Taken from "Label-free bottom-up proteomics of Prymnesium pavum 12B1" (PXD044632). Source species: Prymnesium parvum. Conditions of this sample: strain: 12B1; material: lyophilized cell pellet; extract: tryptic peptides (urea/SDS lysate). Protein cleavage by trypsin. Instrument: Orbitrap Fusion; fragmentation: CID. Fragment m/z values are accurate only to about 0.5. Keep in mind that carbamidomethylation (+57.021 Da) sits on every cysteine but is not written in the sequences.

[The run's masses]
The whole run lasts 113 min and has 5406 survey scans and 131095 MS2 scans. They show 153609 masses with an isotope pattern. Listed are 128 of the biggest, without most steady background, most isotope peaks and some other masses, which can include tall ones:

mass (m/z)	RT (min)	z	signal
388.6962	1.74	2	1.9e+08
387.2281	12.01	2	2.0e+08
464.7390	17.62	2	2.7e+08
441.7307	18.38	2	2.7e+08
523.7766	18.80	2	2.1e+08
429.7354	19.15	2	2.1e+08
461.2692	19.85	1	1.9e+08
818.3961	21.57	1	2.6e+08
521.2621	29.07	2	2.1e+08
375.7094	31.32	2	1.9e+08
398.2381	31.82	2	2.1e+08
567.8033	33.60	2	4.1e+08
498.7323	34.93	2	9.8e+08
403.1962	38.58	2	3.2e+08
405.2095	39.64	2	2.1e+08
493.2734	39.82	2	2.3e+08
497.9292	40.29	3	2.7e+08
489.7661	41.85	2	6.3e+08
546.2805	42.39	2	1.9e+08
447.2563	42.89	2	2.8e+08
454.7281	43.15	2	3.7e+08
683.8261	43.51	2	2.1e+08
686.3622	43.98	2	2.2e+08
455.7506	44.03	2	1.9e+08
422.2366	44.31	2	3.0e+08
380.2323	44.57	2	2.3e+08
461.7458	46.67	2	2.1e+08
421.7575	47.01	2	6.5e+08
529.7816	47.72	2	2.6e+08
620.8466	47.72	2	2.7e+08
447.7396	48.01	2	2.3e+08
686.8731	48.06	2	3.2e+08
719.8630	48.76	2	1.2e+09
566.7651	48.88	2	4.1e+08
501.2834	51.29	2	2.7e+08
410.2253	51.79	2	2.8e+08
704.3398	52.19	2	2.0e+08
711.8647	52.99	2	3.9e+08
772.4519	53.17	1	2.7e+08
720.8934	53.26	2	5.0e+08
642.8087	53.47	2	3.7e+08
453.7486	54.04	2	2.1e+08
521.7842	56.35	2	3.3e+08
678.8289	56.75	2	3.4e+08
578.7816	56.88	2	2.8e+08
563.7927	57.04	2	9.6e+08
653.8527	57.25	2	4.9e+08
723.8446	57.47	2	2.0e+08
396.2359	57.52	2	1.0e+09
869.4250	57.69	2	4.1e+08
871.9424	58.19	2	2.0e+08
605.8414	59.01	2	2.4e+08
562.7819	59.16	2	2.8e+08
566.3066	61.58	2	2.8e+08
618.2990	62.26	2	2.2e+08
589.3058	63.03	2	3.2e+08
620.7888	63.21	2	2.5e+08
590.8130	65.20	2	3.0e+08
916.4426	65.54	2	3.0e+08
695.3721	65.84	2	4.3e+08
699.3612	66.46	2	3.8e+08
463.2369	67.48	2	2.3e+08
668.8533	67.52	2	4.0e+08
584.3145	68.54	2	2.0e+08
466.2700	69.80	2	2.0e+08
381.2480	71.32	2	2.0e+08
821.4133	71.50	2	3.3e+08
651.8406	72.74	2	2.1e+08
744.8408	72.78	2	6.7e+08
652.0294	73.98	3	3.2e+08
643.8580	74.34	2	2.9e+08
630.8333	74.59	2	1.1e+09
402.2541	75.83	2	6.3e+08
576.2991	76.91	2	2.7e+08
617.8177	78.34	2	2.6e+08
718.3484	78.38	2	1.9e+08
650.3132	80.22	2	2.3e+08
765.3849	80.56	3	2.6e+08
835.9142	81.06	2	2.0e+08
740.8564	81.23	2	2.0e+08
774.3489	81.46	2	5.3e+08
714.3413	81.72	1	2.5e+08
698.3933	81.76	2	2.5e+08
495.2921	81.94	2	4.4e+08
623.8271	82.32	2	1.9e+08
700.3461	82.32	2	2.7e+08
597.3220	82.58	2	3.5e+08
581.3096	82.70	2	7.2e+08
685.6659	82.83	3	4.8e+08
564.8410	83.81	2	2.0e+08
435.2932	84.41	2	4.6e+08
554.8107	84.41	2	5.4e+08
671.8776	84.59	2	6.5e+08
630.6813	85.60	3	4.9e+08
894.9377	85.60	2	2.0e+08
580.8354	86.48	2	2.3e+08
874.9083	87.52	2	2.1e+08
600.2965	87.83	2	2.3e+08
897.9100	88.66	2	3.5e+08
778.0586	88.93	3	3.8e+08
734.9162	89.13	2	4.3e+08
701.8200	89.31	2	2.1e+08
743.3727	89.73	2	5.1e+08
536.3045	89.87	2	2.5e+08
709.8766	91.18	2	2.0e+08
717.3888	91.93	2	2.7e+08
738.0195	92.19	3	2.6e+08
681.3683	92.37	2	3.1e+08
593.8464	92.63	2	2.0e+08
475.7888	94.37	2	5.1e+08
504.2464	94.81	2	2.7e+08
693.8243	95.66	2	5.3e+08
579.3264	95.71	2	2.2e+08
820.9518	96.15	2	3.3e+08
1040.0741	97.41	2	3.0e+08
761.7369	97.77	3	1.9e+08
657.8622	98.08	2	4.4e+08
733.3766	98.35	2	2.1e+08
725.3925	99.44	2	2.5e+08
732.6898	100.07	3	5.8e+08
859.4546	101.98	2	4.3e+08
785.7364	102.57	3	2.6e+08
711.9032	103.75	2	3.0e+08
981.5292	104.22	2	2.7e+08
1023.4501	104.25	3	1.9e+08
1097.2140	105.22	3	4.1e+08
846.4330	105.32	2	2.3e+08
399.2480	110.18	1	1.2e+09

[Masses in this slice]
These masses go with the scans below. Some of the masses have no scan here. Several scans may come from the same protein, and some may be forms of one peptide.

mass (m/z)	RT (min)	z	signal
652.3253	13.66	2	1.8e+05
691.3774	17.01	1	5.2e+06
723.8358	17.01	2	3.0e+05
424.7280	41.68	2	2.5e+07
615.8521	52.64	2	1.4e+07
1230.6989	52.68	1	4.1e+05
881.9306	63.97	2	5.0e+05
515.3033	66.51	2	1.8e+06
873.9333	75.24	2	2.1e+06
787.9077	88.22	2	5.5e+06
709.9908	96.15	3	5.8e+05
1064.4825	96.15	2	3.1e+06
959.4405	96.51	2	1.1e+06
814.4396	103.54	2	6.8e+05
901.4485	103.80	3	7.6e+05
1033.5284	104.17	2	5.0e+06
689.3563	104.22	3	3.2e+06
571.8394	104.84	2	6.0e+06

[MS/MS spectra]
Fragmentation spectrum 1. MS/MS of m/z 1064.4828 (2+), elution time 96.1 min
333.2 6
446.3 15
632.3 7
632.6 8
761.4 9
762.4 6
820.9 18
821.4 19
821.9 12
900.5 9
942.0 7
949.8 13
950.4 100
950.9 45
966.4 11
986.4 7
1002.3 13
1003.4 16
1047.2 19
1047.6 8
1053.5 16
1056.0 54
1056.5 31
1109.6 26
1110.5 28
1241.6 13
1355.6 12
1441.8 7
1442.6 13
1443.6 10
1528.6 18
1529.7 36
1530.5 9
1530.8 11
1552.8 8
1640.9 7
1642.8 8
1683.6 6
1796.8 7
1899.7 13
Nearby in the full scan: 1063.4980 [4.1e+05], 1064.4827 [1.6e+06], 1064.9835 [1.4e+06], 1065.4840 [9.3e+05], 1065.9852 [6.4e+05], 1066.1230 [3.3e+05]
Assignments: {"y3 +ADK": 333.2, "y4 +L": 446.3, "y6 +SV": 632.6, "y7 +E": 761.4, "y11": 1109.6, "y14 +SNM": 1441.8, "y15 +S": 1528.6, "y16++ +I": 821.4, "y18++ +PC": 950.4, "b9-NH3": 1002.3}
Potential peptides: {"QTPCISSNMGSGFESVLADK": "90%"}

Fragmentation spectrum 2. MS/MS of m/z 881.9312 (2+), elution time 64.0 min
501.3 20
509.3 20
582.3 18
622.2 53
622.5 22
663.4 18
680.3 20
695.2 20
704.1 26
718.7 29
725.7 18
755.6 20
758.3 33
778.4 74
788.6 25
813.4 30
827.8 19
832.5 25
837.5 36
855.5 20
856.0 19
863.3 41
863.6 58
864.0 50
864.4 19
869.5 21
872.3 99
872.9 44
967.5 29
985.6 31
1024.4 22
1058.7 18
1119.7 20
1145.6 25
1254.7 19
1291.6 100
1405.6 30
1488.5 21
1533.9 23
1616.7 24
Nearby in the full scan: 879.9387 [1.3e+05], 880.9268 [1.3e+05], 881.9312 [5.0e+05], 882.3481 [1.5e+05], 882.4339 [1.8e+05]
Assignments: {"y5": 509.3, "y6 +L": 622.2, "y8 +GV": 778.4, "y13": 1291.6, "y14 +N": 1405.6, "y15 +Q": 1533.9, "b9": 985.6, "b12 +GVL": 1254.7, "b14 +SM[+15.9949]": 1488.5, "b16 +AG": 1616.7, "b6-H2O": 680.3, "b9-H2O": 967.5, "b10-H2O": 1024.4, "p-H2O++": 872.9}
Potential peptides: {"TQQNPESTVGVLSM[+15.9949]AGK": "99%"}

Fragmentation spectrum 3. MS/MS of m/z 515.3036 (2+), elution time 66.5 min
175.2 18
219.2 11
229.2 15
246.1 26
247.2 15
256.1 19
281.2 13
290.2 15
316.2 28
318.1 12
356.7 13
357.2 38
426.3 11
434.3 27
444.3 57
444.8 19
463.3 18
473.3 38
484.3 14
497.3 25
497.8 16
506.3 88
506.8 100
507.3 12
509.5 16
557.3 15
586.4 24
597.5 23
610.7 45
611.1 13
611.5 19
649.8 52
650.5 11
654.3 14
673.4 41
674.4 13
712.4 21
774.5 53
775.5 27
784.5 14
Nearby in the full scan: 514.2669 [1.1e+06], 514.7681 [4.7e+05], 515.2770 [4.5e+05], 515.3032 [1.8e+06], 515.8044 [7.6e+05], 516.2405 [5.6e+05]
Assignments: {"y1 +R": 175.2, "y2 +A": 246.1, "y4 +NL": 473.3, "y5 +L": 586.4, "y6 +S": 673.4, "y7 +T": 774.5, "b3 +AAL": 256.1, "b4 +T": 357.2, "b5 +S": 444.3, "b6 +L": 557.3, "b8 +NL": 784.5, "y2-NH3": 229.2, "b5-H2O": 426.3, "b7-NH3": 654.3, "p-H2O++": 506.3, "y6 isotope": 674.4, "y7 isotope": 775.5}
Potential peptides: {"AALTSLNLAR": "99%"}

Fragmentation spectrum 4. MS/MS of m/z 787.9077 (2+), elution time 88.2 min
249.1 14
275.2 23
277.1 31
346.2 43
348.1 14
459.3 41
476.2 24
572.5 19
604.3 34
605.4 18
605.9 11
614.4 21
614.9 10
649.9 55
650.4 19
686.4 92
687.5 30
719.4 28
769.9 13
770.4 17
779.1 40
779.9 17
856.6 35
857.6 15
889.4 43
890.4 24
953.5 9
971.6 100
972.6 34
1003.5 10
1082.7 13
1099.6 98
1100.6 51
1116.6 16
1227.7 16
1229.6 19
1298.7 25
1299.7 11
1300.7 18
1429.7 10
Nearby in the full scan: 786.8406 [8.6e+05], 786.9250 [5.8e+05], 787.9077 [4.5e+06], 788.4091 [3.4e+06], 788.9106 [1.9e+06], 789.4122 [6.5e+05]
Assignments: {"y3 +GAK": 275.2, "y4 +A": 346.2, "y5 +L": 459.3, "y6 +L": 572.5, "y7 +N": 686.4, "y9 +AV": 856.6, "y10 +D": 971.6, "y11 +Q": 1099.6, "y12 +Q": 1227.7, "y12++": 614.4, "y13 +A": 1298.7, "y13++": 649.9, "b2 +FE": 277.1, "b3 +A": 348.1, "b4 +Q": 476.2, "b5 +Q": 604.3, "b6 +D": 719.4, "b8 +AV": 889.4, "b9 +N": 1003.5, "b10 +L": 1116.6, "b11 +L": 1229.6, "b12 +A": 1300.7, "y10-H2O": 953.5, "y11-NH3": 1082.7, "a2": 249.1, "p-H2O++": 779.1, "p-NH3++": 779.9, "y7 isotope": 687.5, "y9 isotope": 857.6, "b8 isotope": 890.4, "y10 isotope": 972.6, "y11 isotope": 1100.6, "y13 isotope": 1299.7}
Potential peptides: {"FEAQQDAVNLLAGAK": "99%"}

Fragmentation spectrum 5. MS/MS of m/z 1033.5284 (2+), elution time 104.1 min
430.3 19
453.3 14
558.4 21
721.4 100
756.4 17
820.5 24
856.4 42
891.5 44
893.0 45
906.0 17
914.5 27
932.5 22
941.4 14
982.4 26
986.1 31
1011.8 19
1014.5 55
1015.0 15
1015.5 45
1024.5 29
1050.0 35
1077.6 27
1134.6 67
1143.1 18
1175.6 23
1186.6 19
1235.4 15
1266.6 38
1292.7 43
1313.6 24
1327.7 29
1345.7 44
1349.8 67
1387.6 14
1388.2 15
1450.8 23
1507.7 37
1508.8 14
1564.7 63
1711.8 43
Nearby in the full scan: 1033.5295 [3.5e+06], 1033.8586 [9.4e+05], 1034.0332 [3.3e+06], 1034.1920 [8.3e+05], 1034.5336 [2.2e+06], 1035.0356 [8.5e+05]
Assignments: {"y4": 430.3, "y5 +Q": 558.4, "y6 +Y": 721.4, "y7 +V": 820.5, "y8 +A": 891.5, "y10 +GE": 1077.6, "y11 +G": 1134.6, "y13 +GT": 1292.7, "y14 +G": 1349.8, "y15 +T": 1450.8, "y16 +G": 1507.7, "y17 +G": 1564.7, "y18 +F": 1711.8, "y18++": 856.4, "y19++ +V": 906.0, "y20++ +A": 941.4, "b11": 932.5, "b14 +GGE": 1175.6, "b16 +AV": 1345.7, "b17 +Y": 1508.8, "b9-H2O": 756.4, "b11-H2O": 914.5, "b16-H2O": 1327.7, "p-H2O++": 1024.5}
Potential peptides: {"ALAVFGGTGGTGGEAVYQALAR": "99%"}

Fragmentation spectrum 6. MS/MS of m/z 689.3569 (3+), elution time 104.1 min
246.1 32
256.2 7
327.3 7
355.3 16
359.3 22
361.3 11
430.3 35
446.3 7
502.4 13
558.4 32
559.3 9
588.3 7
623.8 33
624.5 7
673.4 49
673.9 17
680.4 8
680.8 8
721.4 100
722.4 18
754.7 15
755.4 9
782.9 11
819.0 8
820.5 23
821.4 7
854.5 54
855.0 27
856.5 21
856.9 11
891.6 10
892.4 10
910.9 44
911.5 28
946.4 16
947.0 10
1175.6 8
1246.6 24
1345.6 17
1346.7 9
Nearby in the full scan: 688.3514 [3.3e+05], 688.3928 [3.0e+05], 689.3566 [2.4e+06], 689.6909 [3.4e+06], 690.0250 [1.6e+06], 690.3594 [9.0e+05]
The same neutral mass as scan 5, at another charge and at about the same time. The peaks in common include scan 5's b14, b16, y4, y5, y6, y7, y8 and y18++.
Assignments: {"y2 +AR": 246.1, "y3 +L": 359.3, "y4 +A": 430.3, "y5 +Q": 558.4, "y6 +Y": 721.4, "y6++": 361.3, "y7 +V": 820.5, "y8 +A": 891.6, "y8++": 446.3, "y17++": 782.9, "y18++ +F": 856.5, "b3 +ALA": 256.2, "b4 +V": 355.3, "b5 +F": 502.4, "b14": 1175.6, "b15 +A": 1246.6, "b15++": 623.8, "b16 +V": 1345.6, "b16++": 673.4, "b17++ +Y": 755.4, "b18++ +Q": 819.0, "b19++ +A": 854.5, "b20++ +L": 910.9, "b21++ +A": 946.4, "a4": 327.3, "y6 isotope": 722.4, "y7 isotope": 821.4, "b16 isotope": 1346.7}
Potential peptides: {"ALAVFGGTGGTGGEAVYQALAR": "99%"}

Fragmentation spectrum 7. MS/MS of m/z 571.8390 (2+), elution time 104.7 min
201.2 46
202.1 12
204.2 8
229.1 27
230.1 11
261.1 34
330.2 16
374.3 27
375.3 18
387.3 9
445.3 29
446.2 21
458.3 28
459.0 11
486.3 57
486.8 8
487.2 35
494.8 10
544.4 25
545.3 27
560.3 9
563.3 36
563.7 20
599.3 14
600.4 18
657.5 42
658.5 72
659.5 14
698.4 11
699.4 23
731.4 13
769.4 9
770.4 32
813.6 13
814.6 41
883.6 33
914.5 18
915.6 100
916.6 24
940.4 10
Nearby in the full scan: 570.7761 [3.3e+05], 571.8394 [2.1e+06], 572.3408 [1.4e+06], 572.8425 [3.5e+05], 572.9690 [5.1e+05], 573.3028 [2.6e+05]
Assignments: {"y2 +GK": 204.2, "y3 +G": 261.1, "y4 +L": 374.3, "y5 +A": 445.3, "y6 +V": 544.4, "y7 +I": 657.5, "y9 +GV": 813.6, "y10 +T": 914.5, "b2 +DI": 229.1, "b3 +T": 330.2, "b4 +G": 387.3, "b5 +V": 486.3, "b6 +I": 599.3, "b7 +V": 698.4, "b8 +A": 769.4, "a2": 201.2, "a5": 458.3, "p-H2O++": 563.3}
Potential peptides: {"DITGVIVALGGK": "99%"}

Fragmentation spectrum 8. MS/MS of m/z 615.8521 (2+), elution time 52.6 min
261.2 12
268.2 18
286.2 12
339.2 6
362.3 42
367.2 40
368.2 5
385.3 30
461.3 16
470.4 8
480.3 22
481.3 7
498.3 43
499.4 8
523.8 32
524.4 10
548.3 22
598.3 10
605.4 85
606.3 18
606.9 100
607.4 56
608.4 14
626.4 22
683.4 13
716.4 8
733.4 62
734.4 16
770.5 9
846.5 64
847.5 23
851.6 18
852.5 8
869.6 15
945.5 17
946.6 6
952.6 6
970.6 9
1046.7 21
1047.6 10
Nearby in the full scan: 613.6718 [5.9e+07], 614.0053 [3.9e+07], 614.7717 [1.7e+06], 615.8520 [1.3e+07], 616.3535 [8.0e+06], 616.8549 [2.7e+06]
Assignments: {"y2 +NK": 261.2, "y3 +T": 362.3, "y4 +V": 461.3, "y5 +S": 548.3, "y6 +G": 605.4, "y7 +Q": 733.4, "y8 +I": 846.5, "y9 +V": 945.5, "y10 +T": 1046.7, "y10++": 523.8, "b3 +ALT": 286.2, "b4 +V": 385.3, "b5 +I": 498.3, "b6 +Q": 626.4, "b7 +G": 683.4, "b8 +S": 770.5, "b9 +V": 869.6, "b10 +T": 970.6, "y7-NH3": 716.4, "b3-H2O": 268.2, "b5-H2O": 480.3, "b9-H2O": 851.6, "b10-H2O": 952.6, "a5": 470.4, "b4-H2O or y7++": 367.2, "p-H2O++": 606.9, "b5 isotope": 499.4, "y6 isotope": 606.3, "y7 isotope": 734.4, "y8 isotope": 847.5, "y9 isotope": 946.6, "y10 isotope": 1047.6}
Potential peptides: {"ALTVIQGSVTNK": "99%"}

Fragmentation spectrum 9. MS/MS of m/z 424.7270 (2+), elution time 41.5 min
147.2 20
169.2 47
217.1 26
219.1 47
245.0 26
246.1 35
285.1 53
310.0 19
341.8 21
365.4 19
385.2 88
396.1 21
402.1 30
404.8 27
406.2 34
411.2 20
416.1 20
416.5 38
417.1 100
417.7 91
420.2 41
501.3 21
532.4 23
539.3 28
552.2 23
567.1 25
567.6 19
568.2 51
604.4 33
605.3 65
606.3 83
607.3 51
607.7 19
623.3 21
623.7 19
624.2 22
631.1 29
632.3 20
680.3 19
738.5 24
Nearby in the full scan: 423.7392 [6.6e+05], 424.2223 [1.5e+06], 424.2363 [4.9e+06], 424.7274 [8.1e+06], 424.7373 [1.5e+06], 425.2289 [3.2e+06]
Assignments: {"y1 +K": 147.2, "y2 +Y": 310.0, "y5 +EAG": 567.1, "y6 +L": 680.3, "b2 +AP": 169.2, "b4 +LE": 411.2, "b6 +AG": 539.3, "p-NH3++": 416.5}
Potential peptides: {"APLEAGYK": "60%"}

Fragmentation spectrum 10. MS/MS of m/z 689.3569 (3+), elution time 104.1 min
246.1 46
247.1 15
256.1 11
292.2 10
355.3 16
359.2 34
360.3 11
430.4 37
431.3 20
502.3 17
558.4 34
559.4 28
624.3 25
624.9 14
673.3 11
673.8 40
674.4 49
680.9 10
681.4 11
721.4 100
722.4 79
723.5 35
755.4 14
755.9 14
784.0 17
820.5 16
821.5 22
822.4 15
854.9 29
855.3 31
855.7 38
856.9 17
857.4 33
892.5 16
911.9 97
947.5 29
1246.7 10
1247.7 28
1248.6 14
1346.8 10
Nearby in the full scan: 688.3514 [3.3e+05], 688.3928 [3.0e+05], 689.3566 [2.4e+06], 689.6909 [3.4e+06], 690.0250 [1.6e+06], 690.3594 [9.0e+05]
The same precursor as scan 6 and at about the same time. Recurring here: that scan's b16++, b19++, y2, y3, y4, y5, y6 and y7.
Assignments: {"y2 +AR": 246.1, "y3 +L": 359.2, "y4 +A": 430.4, "y5 +Q": 558.4, "y6 +Y": 721.4, "y7 +V": 820.5, "b3 +ALA": 256.1, "b4 +V": 355.3, "b5 +F": 502.3, "b15": 1246.7, "b15++": 624.3, "b16++ +V": 673.8, "b19++ +YQA": 854.9, "y3 isotope": 360.3}
Potential peptides: {"ALAVFGGTGGTGGEAVYQALAR": "90%"}

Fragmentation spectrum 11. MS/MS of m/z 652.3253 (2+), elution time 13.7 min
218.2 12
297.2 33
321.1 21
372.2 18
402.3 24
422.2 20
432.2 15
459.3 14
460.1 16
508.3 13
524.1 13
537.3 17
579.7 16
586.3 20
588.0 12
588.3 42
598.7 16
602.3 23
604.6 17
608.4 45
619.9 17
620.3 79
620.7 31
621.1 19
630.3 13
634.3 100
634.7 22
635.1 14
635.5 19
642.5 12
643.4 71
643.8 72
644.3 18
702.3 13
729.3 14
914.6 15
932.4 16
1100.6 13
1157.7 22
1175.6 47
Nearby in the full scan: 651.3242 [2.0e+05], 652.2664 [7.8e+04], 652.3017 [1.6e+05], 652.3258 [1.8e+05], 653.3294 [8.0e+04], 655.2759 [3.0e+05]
Assignments: {"y2 +AK": 218.2, "y4 +LA": 402.3, "y6 +AE": 602.3, "y9 +QSD": 932.4, "y11 +NE": 1175.6, "y11++": 588.3, "b3 +KNE": 372.2, "b6 +QSD": 702.3, "b9++ +AEL": 508.3, "p-H2O++": 643.4}
Potential peptides: {"KNEQSDAELAAK": "99%"}

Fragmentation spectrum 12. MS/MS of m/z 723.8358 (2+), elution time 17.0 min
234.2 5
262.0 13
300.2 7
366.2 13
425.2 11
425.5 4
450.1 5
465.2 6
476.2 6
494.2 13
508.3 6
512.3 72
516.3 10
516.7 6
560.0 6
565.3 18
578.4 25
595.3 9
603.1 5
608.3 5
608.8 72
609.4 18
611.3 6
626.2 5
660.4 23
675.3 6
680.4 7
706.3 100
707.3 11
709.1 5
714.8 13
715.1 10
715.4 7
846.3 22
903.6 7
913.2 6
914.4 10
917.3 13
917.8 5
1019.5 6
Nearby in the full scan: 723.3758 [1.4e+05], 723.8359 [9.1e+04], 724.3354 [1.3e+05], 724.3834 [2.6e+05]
Assignments: {"y2 +SK": 234.2, "y5 +PAN": 516.3, "y8 +QDS": 846.3, "y9 +A": 917.3, "y12++ +PTT": 608.8, "b5-H2O": 512.3, "b9-NH3": 914.4, "a3": 300.2, "p-H2O++": 714.8}
Potential peptides: {"ETPTTAQDSPANSK": "99%"}

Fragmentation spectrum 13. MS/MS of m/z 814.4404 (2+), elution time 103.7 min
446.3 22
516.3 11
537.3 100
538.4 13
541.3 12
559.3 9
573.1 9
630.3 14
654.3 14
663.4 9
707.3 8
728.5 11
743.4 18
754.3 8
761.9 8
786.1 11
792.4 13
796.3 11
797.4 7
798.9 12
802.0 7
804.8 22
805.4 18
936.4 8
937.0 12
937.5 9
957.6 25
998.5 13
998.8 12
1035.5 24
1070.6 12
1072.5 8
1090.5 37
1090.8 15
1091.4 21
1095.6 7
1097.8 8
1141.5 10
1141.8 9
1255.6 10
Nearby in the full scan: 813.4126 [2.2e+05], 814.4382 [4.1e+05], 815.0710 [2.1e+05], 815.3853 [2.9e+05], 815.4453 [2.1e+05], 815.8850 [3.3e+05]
Assignments: {"y4": 446.3, "y5 +I": 559.3, "y6 +A": 630.3, "y7 +L": 743.4, "y9 +DV": 957.6, "y10 +L": 1070.6, "y11 +A": 1141.5, "y12 +N": 1255.6, "b10": 998.5, "b7-NH3": 654.3, "b6-NH3 or y5-H2O": 541.3, "p-H2O++": 805.4}
Potential peptides: {"LGAMNALDVLAINNAK": "99%"}

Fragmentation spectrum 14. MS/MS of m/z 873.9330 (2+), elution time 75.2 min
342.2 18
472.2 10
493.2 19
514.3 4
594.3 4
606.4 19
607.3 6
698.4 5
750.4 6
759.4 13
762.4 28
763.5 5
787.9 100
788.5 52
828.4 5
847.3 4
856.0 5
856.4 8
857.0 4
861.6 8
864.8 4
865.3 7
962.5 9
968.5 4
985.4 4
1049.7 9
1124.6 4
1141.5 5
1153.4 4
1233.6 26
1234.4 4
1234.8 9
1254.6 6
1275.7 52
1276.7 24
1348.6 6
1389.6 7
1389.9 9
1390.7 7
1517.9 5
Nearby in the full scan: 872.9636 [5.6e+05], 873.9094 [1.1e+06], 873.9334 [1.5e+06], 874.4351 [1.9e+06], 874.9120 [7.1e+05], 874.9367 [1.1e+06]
Compared with scan 2, this peptide measures about 16.00 Da lighter. Shared peaks include scan 2's b9 and b12. Shifted by that mass: that scan's y5 to 493.2, y6 to 606.4, y8 to 762.4, y13 to 1275.7, y14 to 1389.9.
Assignments: {"y5": 493.2, "y6 +L": 606.4, "y8 +GV": 762.4, "y9 +V": 861.6, "y10 +T": 962.5, "y11 +S": 1049.7, "y13 +PE": 1275.7, "y14 +N": 1389.9, "y15++ +Q": 759.4, "b4": 472.2, "b6 +PE": 698.4, "b9 +STV": 985.4, "b11 +GV": 1141.5, "b12 +L": 1254.6, "y15-H2O++": 750.4, "b9-NH3": 968.5, "b11-NH3": 1124.6, "y6 isotope": 607.3, "y8 isotope": 763.5, "y13 isotope": 1276.7, "y14 isotope": 1390.7}
Potential peptides: {"TQQNPESTVGVLSMAGK": "99%"}

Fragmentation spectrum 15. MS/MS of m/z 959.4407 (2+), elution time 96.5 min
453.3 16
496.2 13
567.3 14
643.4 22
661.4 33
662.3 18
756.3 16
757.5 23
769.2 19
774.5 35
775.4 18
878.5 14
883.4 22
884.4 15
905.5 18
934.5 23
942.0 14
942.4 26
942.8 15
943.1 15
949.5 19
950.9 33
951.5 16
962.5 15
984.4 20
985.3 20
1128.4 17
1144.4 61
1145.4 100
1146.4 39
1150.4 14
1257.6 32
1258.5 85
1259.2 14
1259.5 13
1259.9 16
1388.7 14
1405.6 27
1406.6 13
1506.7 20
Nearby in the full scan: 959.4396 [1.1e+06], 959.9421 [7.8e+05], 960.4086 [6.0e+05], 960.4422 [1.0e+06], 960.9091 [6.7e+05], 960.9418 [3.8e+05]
Assignments: {"y3 +FMR": 453.3, "y4 +N": 567.3, "y7 +DNS": 883.4, "y8 +T": 984.4, "y9 +C": 1144.4, "y10 +I": 1257.6, "b6": 661.4, "b7 +I": 774.5, "b8 +C": 934.5, "b5-H2O": 496.2, "b6-H2O": 643.4, "b7-NH3": 757.5, "p-H2O++": 950.9, "b6 isotope": 662.3, "b7 isotope": 775.4, "y7 isotope": 884.4}
Potential peptides: {"VLEATFICTDNSNFMR": "90%"}

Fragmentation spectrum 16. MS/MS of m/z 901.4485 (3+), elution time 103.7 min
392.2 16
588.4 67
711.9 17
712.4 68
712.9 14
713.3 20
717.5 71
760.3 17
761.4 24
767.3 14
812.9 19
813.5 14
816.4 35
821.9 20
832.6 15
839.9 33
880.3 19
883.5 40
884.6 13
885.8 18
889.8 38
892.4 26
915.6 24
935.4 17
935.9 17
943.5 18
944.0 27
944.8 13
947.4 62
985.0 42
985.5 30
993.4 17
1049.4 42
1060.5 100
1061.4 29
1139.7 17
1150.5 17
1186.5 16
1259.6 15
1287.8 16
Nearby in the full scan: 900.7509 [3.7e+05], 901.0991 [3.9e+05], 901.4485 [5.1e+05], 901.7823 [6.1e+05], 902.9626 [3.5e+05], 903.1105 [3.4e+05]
Assignments: {"y7": 761.4, "y8 +A": 832.6, "y9 +D": 947.4, "y10 +I": 1060.5, "y12 +NI": 1287.8, "y16++": 816.4, "y17++ +Q": 880.3, "b9": 943.5, "b11 +QD": 1186.5, "b16++": 821.9, "b18++ +ID": 935.9, "b16-H2O++": 812.9, "y10 isotope": 1061.4}
Potential peptides: {"TKDVGPTMLQDGTANIIDACLANGVK": "90%"}

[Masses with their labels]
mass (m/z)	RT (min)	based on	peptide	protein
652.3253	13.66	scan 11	KNEQSDAELAAK	UBC core domain-containing protein (A0AB34JMK8)
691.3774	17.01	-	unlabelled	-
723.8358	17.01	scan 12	ETPTTAQDSPANSK	UBC core domain-containing protein (A0AB34JMK8)
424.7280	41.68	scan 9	APLEAGYK (uncertain)	Tetratricopeptide repeat protein 21B (A0AB34J3V1), if the peptide is right
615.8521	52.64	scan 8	ALTVIQGSVTNK	NAD(P)-binding domain-containing protein (A0AB34JHZ1)
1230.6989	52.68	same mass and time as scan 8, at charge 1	ALTVIQGSVTNK	NAD(P)-binding domain-containing protein (A0AB34JHZ1)
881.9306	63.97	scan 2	TQQNPESTVGVLSM[+15.9949]AGK	26S proteasome regulatory subunit RPN10 (A0AB34JU37)
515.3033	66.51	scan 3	AALTSLNLAR	Tetratricopeptide repeat protein 21B (A0AB34J3V1)
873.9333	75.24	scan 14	TQQNPESTVGVLSMAGK	26S proteasome regulatory subunit RPN10 (A0AB34JU37)
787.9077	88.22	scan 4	FEAQQDAVNLLAGAK	26S proteasome regulatory subunit RPN10 (A0AB34JU37)
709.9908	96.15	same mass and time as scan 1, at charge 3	QTPCISSNMGSGFESVLADK	NAD(P)-binding domain-containing protein (A0AB34JHZ1)
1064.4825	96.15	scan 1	QTPCISSNMGSGFESVLADK	NAD(P)-binding domain-containing protein (A0AB34JHZ1)
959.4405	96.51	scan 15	VLEATFICTDNSNFMR	26S proteasome regulatory subunit RPN10 (A0AB34JU37)
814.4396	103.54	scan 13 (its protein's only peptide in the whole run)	LGAMNALDVLAINNAK	Vacuolar protein 8 (A0AB34IRE1) (rests on one peptide)
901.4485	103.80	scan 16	TKDVGPTMLQDGTANIIDACLANGVK	NAD(P)-binding domain-containing protein (A0AB34JHZ1)
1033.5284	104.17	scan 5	ALAVFGGTGGTGGEAVYQALAR	NAD(P)-binding domain-containing protein (A0AB34JHZ1)
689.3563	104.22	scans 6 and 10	ALAVFGGTGGTGGEAVYQALAR	NAD(P)-binding domain-containing protein (A0AB34JHZ1)
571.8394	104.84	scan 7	DITGVIVALGGK	NAD(P)-binding domain-containing protein (A0AB34JHZ1)

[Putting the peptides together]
- Scans 1, 5, 6, 7, 8, 10 and 16: 5 peptides of NAD(P)-binding domain-containing protein (AB1Y20_022164, A0AB34JHZ1). These scans cover residues 40-61, 94-105, 116-153 and 256-275 of its 283 residues.
- Scans 2, 4, 14 and 15: 3 peptides of 26S proteasome regulatory subunit RPN10 (AB1Y20_019070, A0AB34JU37). These scans cover residues 2-17 and 26-57 of its 427 residues.
- Scans 11 and 12: 2 peptides of UBC core domain-containing protein (AB1Y20_021561, A0AB34JMK8). These scans cover residues 136-149 and 218-229 of its 1551 residues.